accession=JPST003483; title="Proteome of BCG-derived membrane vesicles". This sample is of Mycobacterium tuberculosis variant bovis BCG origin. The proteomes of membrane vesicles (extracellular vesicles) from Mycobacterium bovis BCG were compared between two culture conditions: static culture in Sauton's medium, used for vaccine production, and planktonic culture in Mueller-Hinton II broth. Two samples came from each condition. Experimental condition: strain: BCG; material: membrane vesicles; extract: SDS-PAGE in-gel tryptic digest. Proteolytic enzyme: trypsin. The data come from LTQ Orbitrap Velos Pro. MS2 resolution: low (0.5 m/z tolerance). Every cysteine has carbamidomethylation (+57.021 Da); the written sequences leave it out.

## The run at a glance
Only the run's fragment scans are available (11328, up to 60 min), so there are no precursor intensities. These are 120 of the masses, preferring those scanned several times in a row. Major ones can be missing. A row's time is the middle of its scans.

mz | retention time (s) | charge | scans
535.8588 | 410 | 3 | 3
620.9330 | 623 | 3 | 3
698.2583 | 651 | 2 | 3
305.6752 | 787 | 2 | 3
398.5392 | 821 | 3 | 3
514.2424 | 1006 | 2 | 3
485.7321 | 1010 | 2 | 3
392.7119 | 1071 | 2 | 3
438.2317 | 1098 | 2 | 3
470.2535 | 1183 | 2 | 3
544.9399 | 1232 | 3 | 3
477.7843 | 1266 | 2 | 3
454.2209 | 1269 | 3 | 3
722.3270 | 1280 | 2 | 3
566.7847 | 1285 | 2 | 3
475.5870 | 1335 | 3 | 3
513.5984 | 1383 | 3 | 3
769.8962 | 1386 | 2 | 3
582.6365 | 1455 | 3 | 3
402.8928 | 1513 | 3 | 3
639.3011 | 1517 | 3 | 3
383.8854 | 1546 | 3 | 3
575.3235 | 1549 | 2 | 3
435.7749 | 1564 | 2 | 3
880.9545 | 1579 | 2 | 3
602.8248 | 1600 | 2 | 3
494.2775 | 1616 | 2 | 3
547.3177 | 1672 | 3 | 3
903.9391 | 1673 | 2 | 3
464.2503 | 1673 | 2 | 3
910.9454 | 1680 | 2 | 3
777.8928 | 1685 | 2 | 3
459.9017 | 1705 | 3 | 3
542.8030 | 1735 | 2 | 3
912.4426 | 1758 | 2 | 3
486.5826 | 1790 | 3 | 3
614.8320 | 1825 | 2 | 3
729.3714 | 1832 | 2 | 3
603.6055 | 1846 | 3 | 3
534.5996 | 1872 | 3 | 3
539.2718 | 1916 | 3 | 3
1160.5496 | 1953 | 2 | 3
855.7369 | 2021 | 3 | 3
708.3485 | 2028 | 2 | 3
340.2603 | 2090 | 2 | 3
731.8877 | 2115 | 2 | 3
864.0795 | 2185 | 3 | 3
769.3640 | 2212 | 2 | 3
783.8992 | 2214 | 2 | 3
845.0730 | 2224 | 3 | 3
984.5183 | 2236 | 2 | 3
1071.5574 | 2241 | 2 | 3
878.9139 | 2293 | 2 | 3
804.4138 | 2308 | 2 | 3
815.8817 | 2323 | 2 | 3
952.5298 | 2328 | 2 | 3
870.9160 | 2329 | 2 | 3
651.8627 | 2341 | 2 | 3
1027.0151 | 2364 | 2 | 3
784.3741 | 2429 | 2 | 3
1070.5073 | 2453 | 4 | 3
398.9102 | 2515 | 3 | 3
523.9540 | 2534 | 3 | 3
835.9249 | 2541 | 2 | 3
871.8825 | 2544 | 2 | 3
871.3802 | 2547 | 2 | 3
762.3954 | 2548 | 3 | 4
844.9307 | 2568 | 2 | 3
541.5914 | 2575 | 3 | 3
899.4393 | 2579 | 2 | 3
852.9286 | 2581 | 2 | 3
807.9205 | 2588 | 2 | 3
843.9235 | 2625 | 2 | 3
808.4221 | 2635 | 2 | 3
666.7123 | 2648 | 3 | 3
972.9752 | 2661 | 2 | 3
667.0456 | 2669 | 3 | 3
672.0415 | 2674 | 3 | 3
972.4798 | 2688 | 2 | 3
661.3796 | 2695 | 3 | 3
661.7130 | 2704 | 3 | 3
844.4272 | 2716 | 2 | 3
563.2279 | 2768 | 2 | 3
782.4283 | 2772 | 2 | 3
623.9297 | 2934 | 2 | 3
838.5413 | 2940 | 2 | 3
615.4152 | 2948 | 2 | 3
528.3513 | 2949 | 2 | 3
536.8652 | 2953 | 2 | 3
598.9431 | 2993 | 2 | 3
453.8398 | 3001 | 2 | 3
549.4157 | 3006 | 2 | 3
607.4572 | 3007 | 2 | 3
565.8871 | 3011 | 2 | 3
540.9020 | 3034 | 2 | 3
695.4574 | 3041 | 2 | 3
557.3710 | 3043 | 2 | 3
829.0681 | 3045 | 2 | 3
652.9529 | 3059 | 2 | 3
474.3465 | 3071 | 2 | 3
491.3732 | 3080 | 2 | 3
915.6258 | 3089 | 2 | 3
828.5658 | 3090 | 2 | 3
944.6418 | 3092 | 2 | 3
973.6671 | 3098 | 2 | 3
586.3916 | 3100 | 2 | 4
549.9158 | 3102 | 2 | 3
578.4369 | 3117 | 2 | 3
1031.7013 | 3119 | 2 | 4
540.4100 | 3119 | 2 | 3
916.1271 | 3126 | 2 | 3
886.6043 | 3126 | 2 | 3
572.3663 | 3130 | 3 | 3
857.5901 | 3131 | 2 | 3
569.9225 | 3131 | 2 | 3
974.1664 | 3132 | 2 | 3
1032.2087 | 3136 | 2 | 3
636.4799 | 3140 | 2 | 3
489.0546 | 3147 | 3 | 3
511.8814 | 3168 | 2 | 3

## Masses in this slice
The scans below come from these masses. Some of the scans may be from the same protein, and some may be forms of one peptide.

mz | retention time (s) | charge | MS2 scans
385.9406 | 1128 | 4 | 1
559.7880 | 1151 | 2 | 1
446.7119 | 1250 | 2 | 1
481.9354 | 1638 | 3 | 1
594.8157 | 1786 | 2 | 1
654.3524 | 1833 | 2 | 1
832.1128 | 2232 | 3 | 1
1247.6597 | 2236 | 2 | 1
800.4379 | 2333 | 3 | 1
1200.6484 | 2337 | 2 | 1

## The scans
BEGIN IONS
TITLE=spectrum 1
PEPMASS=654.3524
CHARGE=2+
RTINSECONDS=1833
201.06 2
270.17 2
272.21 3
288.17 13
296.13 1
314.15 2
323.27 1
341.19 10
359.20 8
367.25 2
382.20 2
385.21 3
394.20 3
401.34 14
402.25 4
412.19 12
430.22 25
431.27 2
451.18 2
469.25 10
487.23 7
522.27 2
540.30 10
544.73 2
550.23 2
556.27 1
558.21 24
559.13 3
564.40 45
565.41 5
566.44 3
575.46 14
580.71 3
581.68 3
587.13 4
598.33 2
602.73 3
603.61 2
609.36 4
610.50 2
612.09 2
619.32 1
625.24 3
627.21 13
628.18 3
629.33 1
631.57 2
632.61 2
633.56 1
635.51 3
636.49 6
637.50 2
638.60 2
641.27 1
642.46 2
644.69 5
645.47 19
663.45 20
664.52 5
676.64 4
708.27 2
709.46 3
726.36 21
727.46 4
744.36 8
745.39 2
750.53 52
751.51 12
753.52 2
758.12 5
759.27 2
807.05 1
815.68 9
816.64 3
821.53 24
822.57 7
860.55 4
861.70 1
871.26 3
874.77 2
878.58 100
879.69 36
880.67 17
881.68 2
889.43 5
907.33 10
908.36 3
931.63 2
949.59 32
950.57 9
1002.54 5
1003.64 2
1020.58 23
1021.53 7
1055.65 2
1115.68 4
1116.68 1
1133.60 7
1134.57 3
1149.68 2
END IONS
First choice: SAEAAGASVYLLR 0.99
Protein: AIG2-like family protein (A4S10_00980, A0A045IXR7)
Labelled peaks: 401.34 is y3; 564.40 is y4; 663.45 is y5; 750.53 is y6; 821.53 is y7; 878.58 is y8; 949.59 is y9; 575.46 is y11(2+); 359.20 is b4; 430.22 is b5; 487.23 is b6; 558.21 is b7; 744.36 is b9; 907.33 is b10; 1133.60 is b12; 860.55 is y8-H2O; 270.17 is b3-H2O; 341.19 is b4-H2O; 412.19 is b5-H2O; 469.25 is b6-H2O; 540.30 is b7-H2O; 726.36 is b9-H2O; 889.43 is b10-H2O; 1115.68 is b12-H2O; 288.17 is b3 or y2; 1020.58 is y10 or b11; 431.27 is b5 13C; 559.13 is b7 13C; 565.41 is y4 13C; 664.52 is y5 13C; 727.46 is b9-H2O 13C; 745.39 is b9 13C; 751.51 is y6 13C; 822.57 is y7 13C; 861.70 is y8-H2O 13C; 879.69 is y8 13C; 908.36 is b10 13C; 950.57 is y9 13C; 1116.68 is b12-H2O 13C; 1134.57 is b12 13C

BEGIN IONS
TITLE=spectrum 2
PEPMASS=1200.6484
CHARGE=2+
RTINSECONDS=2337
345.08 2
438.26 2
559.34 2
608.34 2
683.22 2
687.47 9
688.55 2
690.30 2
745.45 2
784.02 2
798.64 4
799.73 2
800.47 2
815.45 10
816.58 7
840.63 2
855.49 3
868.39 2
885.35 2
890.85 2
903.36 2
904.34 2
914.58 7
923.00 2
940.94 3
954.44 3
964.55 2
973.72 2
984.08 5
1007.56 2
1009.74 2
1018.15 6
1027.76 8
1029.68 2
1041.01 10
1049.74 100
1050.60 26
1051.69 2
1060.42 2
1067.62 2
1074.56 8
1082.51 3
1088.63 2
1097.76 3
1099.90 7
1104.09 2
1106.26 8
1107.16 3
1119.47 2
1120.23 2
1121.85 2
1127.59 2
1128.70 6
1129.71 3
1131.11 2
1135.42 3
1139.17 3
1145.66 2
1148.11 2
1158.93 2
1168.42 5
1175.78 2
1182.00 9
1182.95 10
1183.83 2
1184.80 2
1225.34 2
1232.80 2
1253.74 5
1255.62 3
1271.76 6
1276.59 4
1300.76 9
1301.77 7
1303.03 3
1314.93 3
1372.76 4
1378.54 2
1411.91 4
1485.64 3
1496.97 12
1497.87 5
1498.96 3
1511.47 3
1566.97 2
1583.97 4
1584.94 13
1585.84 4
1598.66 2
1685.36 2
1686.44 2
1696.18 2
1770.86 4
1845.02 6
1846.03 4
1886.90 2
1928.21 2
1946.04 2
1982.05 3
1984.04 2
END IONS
First choice: STLPGVGGM[+15.9949]SPVTATLVQGLVTAAR as its M+1 isotope 0.99
Protein: AIG2-like family protein (A4S10_00980, A0A045IXR7)
Labelled peaks: 687.47 is y7; 815.45 is y8; 914.58 is y9; 1027.76 is y10; 1128.70 is y11; 1300.76 is y13; 1496.97 is y15; 1583.97 is y16; 1845.02 is y19; 1049.74 is y22(2+); 1106.26 is y23(2+); 1271.76 is b14; 1372.76 is b15; 1485.64 is b16; 1584.94 is b17; 1982.05 is b21; 1009.74 is y10-H2O; 1984.04 is y21-NH3; 1253.74 is b14-H2O; 1041.01 is y22-H2O(2+) or y22-NH3(2+); 1182.95 is y12-NH3 or b13-H2O; 688.55 is y7 13C; 1129.71 is y11 13C; 1301.77 is y13 13C; 1497.87 is y15 13C; 1585.84 is b17 13C; 1846.03 is y19 13C

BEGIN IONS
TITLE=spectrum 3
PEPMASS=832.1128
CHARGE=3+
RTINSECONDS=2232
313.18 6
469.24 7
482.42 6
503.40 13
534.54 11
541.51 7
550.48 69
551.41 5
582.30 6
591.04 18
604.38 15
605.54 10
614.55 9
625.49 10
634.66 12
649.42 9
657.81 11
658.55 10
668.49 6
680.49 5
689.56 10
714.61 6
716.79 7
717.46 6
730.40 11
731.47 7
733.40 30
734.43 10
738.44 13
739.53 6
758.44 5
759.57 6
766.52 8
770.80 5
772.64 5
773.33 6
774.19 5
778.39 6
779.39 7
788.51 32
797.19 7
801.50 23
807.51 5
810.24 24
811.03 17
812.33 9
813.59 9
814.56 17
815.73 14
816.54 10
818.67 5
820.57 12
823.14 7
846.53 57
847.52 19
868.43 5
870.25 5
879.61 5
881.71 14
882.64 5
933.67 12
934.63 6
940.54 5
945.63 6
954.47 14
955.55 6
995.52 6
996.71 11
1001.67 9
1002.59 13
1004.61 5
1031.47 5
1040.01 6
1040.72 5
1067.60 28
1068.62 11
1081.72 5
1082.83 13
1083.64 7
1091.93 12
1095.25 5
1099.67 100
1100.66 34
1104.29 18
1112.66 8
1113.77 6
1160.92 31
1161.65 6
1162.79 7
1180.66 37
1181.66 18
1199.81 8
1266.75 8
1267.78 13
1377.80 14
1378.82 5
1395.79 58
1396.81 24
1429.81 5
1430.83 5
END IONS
First choice: SGPAPQSLSELLSQPGVIETSQLR 0.99
Protein: AIG2-like family protein (A4S10_00980, A0A045IXR7)
Labelled peaks: 503.40 is y4; 604.38 is y5; 733.40 is y6; 846.53 is y7; 945.63 is y8; 1002.59 is y9; 1099.67 is y10; 550.48 is y10(2+); 614.55 is y11(2+); 657.81 is y12(2+); 714.61 is y13(2+); 1091.93 is y20(2+); 313.18 is b4; 738.44 is b8; 954.47 is b10; 1067.60 is b11; 1180.66 is b12; 591.04 is b12(2+); 1267.78 is b13; 634.66 is b13(2+); 1395.79 is b14; 881.71 is b18(2+); 996.71 is b20(2+); 1104.29 is b22(2+); 1160.92 is b23(2+); 1081.72 is y10-H2O; 807.51 is b9-H2O; 689.56 is b14-H2O(2+); 625.49 is b13-H2O(2+) or b7; 734.43 is y6 13C; 739.53 is b8 13C; 847.52 is y7 13C; 955.55 is b10 13C; 1068.62 is b11 13C; 1100.66 is y10 13C; 1181.66 is b12 13C; 1396.81 is b14 13C

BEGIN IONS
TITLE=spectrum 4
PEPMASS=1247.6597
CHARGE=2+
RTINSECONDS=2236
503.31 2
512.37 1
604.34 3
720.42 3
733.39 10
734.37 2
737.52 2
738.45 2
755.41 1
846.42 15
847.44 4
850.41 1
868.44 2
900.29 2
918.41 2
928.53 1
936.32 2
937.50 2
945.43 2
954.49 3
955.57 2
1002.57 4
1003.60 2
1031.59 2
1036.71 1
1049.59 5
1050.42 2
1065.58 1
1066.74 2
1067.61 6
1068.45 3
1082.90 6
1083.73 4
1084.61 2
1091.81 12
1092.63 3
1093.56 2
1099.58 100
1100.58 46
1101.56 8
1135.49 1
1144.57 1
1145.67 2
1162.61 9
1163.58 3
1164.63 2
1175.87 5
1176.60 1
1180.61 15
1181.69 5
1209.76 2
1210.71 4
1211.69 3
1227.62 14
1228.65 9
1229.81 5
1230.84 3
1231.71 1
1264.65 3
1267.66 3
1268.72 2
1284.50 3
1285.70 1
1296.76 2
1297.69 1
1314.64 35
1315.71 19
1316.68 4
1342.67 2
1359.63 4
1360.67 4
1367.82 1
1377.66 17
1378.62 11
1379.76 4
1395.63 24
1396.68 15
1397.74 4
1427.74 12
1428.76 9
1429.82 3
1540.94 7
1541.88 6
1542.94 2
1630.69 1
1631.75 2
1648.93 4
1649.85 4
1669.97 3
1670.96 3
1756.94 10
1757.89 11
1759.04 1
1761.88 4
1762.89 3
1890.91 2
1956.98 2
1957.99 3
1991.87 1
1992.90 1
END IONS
The same neutral mass as scan 3, in a different charge state and at about the same time. Shared peaks include that scan's y4, y5, y6, y7, y8, y9, y10 and y20(2+).
First choice: SGPAPQSLSELLSQPGVIETSQLR 0.99
Protein: AIG2-like family protein (A4S10_00980, A0A045IXR7)
Labelled peaks: 503.31 is y4; 604.34 is y5; 733.39 is y6; 846.42 is y7; 945.43 is y8; 1002.57 is y9; 1099.58 is y10; 1227.62 is y11; 1314.64 is y12; 1427.74 is y13; 1540.94 is y14; 1669.97 is y15; 1756.94 is y16; 1091.81 is y20(2+); 738.45 is b8; 954.49 is b10; 1067.61 is b11; 1180.61 is b12; 1267.66 is b13; 1395.63 is b14; 1648.93 is b17; 1761.88 is b18; 1890.91 is b19; 1210.71 is y11-NH3; 720.42 is b8-H2O; 936.32 is b10-H2O; 1049.59 is b11-H2O; 1162.61 is b12-H2O; 1377.66 is b14-H2O; 734.37 is y6 13C; 847.44 is y7 13C; 955.57 is b10 13C; 1003.60 is y9 13C; 1068.45 is b11 13C; 1100.58 is y10 13C; 1181.69 is b12 13C; 1211.69 is y11-NH3 13C; 1228.65 is y11 13C; 1268.72 is b13 13C; 1315.71 is y12 13C; 1396.68 is b14 13C; 1428.76 is y13 13C; 1541.88 is y14 13C; 1649.85 is b17 13C; 1670.96 is y15 13C; 1757.89 is y16 13C; 1762.89 is b18 13C

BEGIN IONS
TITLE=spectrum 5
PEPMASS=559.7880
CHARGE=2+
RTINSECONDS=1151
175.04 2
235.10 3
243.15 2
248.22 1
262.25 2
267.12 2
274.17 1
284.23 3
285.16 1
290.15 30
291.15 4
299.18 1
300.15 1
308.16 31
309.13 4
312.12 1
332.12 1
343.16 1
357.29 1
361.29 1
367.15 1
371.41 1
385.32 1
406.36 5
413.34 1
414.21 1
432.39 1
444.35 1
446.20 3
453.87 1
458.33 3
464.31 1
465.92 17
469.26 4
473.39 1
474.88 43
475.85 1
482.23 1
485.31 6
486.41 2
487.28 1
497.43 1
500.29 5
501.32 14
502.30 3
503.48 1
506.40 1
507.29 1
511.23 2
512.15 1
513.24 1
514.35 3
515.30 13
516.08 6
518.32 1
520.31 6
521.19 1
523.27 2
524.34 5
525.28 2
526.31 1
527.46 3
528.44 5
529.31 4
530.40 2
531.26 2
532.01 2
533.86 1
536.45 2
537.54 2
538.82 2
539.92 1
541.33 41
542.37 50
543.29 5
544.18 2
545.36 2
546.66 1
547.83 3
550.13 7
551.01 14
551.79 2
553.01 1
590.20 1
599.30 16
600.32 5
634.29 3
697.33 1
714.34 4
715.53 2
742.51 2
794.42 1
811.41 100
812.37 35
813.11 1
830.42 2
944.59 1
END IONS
First choice: GLHPDNPVNR 0.99
Protein: AIG2-like family protein (A4S10_00980, A0A045IXR7)
Labelled peaks: 175.04 is y1; 485.31 is y4; 599.30 is y5; 811.41 is y7; 406.36 is y7(2+); 474.88 is y8(2+); 308.16 is b3; 520.31 is b5; 634.29 is b6; 465.92 is y8-H2O(2+); 290.15 is b3-H2O; 551.01 is precursor-H2O(2+); 486.41 is y4 13C; 521.19 is b5 13C; 600.32 is y5 13C; 812.37 is y7 13C

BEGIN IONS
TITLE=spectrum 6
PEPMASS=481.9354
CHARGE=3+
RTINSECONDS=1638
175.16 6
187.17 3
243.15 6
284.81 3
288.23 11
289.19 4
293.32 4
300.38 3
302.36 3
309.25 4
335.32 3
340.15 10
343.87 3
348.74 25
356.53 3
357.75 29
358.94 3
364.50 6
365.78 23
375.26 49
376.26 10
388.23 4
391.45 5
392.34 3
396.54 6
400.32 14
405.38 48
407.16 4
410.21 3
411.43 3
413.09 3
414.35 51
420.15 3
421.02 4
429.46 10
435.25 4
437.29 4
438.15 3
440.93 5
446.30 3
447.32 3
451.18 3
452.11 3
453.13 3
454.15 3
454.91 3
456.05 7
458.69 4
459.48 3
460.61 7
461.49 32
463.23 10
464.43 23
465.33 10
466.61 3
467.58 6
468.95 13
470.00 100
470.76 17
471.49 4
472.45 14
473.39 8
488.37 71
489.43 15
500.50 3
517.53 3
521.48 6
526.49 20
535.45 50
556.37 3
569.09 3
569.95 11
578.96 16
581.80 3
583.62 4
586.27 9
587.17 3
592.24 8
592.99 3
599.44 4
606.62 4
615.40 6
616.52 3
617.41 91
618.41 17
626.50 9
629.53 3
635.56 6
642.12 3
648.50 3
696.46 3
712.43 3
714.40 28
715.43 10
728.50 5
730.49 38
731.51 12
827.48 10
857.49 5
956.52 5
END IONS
First choice: VRDGGTQLELSIR 0.99
Protein: AIG2-like family protein (A4S10_00980, A0A045IXR7)
Labelled peaks: 175.16 is y1; 288.23 is y2; 375.26 is y3; 488.37 is y4; 617.41 is y5; 730.49 is y6; 365.78 is y6(2+); 586.27 is b6; 714.40 is b7; 357.75 is b7(2+); 827.48 is b8; 414.35 is b8(2+); 956.52 is b9; 535.45 is b10(2+); 578.96 is b11(2+); 410.21 is b4-H2O; 348.74 is b7-H2O(2+); 405.38 is b8-H2O(2+); 470.00 is b9-H2O(2+); 526.49 is b10-H2O(2+); 569.95 is b11-H2O(2+); 626.50 is b12-H2O(2+); 376.26 is y3 13C; 489.43 is y4 13C; 587.17 is b6 13C; 618.41 is y5 13C; 715.43 is b7 13C; 731.51 is y6 13C

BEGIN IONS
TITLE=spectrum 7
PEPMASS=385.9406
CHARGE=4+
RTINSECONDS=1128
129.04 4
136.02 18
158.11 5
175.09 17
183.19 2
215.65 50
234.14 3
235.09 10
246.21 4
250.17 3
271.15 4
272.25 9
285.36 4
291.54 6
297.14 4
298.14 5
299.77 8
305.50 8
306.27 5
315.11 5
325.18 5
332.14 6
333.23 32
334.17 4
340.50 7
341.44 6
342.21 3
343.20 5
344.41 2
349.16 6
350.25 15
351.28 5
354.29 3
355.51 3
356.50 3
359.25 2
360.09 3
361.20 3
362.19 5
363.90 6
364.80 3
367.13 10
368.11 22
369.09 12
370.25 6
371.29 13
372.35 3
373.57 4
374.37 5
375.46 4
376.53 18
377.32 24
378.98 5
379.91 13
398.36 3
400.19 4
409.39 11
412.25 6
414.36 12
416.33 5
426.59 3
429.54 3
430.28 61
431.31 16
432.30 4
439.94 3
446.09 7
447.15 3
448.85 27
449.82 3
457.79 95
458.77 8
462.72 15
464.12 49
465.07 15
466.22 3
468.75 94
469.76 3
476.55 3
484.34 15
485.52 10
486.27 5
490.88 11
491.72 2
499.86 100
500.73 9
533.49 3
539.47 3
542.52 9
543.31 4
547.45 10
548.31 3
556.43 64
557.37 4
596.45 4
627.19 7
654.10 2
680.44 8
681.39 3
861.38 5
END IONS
First choice: HPDNYPHHLPSAR 0.99
Protein: AIG2-like family protein (A4S10_00980, A0A045IXR7)
Labelled peaks: 175.09 is y1; 246.21 is y2; 333.23 is y3; 430.28 is y4; 215.65 is y4(2+); 272.25 is y5(2+); 680.44 is y6; 409.39 is y7(2+); 457.79 is y8(2+); 468.75 is y12(3+); 235.09 is b2; 350.25 is b3; 464.12 is b4; 627.19 is b5; 861.38 is b7; 499.86 is b8(2+); 556.43 is b9(2+); 448.85 is y8-H2O(2+); 490.88 is b8-H2O(2+); 547.45 is b9-H2O(2+); 136.02 is immonium Y; 351.28 is b3 13C; 465.07 is b4 13C; 681.39 is y6 13C

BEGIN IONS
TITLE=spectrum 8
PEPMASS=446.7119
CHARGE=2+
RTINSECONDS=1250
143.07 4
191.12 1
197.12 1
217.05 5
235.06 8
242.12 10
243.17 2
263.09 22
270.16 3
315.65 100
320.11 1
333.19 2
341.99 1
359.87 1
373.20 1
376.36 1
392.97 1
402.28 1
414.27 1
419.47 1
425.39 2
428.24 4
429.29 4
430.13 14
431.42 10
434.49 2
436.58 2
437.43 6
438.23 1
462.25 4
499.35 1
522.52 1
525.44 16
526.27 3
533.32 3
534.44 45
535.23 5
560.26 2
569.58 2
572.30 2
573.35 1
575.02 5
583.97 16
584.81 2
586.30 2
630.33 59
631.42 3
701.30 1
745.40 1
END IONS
First choice: FDPAESAR 0.99
Protein: AIG2-like family protein (A4S10_00980, A0A045IXR7)
Labelled peaks: 333.19 is y3; 462.25 is y4; 533.32 is y5; 630.33 is y6; 315.65 is y6(2+); 263.09 is b2; 560.26 is b5; 235.06 is a2; 631.42 is y6 13C

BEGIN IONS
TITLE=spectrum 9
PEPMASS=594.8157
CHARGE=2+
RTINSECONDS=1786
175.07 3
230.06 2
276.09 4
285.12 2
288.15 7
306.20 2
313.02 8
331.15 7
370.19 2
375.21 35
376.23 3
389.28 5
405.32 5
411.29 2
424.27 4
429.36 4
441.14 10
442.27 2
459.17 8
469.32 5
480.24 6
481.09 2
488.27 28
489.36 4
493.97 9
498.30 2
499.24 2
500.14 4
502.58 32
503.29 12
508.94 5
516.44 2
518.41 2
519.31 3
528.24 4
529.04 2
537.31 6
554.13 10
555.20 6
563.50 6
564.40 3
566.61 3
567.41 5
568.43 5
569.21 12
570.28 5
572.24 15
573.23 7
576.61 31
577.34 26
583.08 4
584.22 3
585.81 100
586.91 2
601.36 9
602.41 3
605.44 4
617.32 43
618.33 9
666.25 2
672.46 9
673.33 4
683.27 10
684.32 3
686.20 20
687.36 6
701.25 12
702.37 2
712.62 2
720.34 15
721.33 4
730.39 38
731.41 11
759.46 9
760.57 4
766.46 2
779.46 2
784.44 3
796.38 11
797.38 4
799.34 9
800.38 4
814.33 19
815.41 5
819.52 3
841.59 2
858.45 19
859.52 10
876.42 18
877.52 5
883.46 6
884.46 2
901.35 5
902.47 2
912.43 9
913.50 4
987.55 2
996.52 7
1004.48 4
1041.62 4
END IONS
Compared with scan 6, the neutral mass is about 255.17 Da lighter. Recurring here: that scan's y1, y2, y3, y4, y5 and y6. Moved by the same mass: scan 6's b6 to 331.15 (b4 here), b7 to 459.17 (b5 here), b8 to 572.24 (b6 here), b9 to 701.25 (b7 here).
First choice: DGGTQLELSIR 0.99
Protein: AIG2-like family protein (A4S10_00980, A0A045IXR7)
Labelled peaks: 175.07 is y1; 288.15 is y2; 375.21 is y3; 488.27 is y4; 617.32 is y5; 730.39 is y6; 858.45 is y7; 230.06 is b3; 331.15 is b4; 459.17 is b5; 572.24 is b6; 701.25 is b7; 814.33 is b8; 901.35 is b9; 313.02 is b4-H2O; 441.14 is b5-H2O; 554.13 is b6-H2O; 683.27 is b7-H2O; 796.38 is b8-H2O; 883.46 is b9-H2O; 996.52 is b10-H2O; 585.81 is precursor-H2O(2+); 376.23 is y3 13C; 442.27 is b5-H2O 13C; 489.36 is y4 13C; 573.23 is b6 13C; 618.33 is y5 13C; 702.37 is b7 13C; 731.41 is y6 13C; 815.41 is b8 13C; 859.52 is y7 13C; 902.47 is b9 13C

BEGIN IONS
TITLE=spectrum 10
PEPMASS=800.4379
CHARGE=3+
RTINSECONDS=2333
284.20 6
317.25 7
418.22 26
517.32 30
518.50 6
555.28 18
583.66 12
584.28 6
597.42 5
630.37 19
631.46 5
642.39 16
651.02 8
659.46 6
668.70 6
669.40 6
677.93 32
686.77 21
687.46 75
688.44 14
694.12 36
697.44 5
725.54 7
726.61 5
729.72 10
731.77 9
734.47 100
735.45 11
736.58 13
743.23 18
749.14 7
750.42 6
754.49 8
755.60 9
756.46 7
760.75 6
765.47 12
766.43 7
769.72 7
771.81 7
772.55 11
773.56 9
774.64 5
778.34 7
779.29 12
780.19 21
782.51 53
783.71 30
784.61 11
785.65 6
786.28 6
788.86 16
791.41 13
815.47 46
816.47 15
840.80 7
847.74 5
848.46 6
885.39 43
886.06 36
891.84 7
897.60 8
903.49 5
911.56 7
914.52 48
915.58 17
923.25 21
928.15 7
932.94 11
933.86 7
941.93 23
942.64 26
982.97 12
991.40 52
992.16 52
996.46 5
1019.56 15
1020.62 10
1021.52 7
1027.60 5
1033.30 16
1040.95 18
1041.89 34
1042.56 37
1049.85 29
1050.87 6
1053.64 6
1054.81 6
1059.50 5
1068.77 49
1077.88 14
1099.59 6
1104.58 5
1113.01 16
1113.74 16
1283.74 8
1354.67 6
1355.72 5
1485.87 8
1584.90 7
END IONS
First choice: STLPGVGGM[+15.9949]SPVTATLVQGLVTAAR 0.99
Protein: AIG2-like family protein (A4S10_00980, A0A045IXR7)
Labelled peaks: 317.25 is y3; 418.22 is y4; 517.32 is y5; 630.37 is y6; 687.46 is y7; 815.47 is y8; 914.52 is y9; 1027.60 is y10; 651.02 is y13(2+); 749.14 is y15(2+); 923.25 is y19(2+); 1049.85 is y22(2+); 555.28 is b6; 903.49 is b10; 1099.59 is b12; 686.77 is b15(2+); 1485.87 is b16; 743.23 is b16(2+); 1584.90 is b17; 941.93 is b20(2+); 991.40 is b21(2+); 1041.89 is b22(2+); 1077.88 is b23(2+); 1113.01 is b24(2+); 897.60 is y9-NH3; 1283.74 is y13-NH3; 284.20 is b3-H2O; 1354.67 is b15-H2O; 677.93 is b15-H2O(2+); 734.47 is b16-H2O(2+); 932.94 is b20-H2O(2+); 1033.30 is b22-H2O(2+); 1068.77 is b23-H2O(2+); 885.39 is b19(2+) or b10-H2O; 518.50 is y5 13C; 631.46 is y6 13C; 688.44 is y7 13C; 915.58 is y9 13C; 1355.72 is b15-H2O 13C

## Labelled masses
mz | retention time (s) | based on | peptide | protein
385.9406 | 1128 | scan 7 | HPDNYPHHLPSAR | AIG2-like family protein (A0A045IXR7)
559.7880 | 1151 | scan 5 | GLHPDNPVNR | AIG2-like family protein (A0A045IXR7)
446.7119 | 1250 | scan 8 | FDPAESAR | AIG2-like family protein (A0A045IXR7)
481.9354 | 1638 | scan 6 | VRDGGTQLELSIR | AIG2-like family protein (A0A045IXR7)
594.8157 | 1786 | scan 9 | DGGTQLELSIR | AIG2-like family protein (A0A045IXR7)
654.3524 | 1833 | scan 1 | SAEAAGASVYLLR | AIG2-like family protein (A0A045IXR7)
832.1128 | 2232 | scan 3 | SGPAPQSLSELLSQPGVIETSQLR | AIG2-like family protein (A0A045IXR7)
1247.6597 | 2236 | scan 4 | SGPAPQSLSELLSQPGVIETSQLR | AIG2-like family protein (A0A045IXR7)
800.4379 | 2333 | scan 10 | STLPGVGGM[+15.9949]SPVTATLVQGLVTAAR | AIG2-like family protein (A0A045IXR7)
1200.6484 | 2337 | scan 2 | STLPGVGGM[+15.9949]SPVTATLVQGLVTAAR as its M+1 isotope | AIG2-like family protein (A0A045IXR7)

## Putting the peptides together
- Scans 1, 2, 3, 4, 5, 6, 7, 8, 9 and 10: 8 peptides of AIG2-like family protein (A4S10_00980, A0A045IXR7). These scans cover residues 155-178, 202-235, 298-320 and 328-352 of its 354 residues.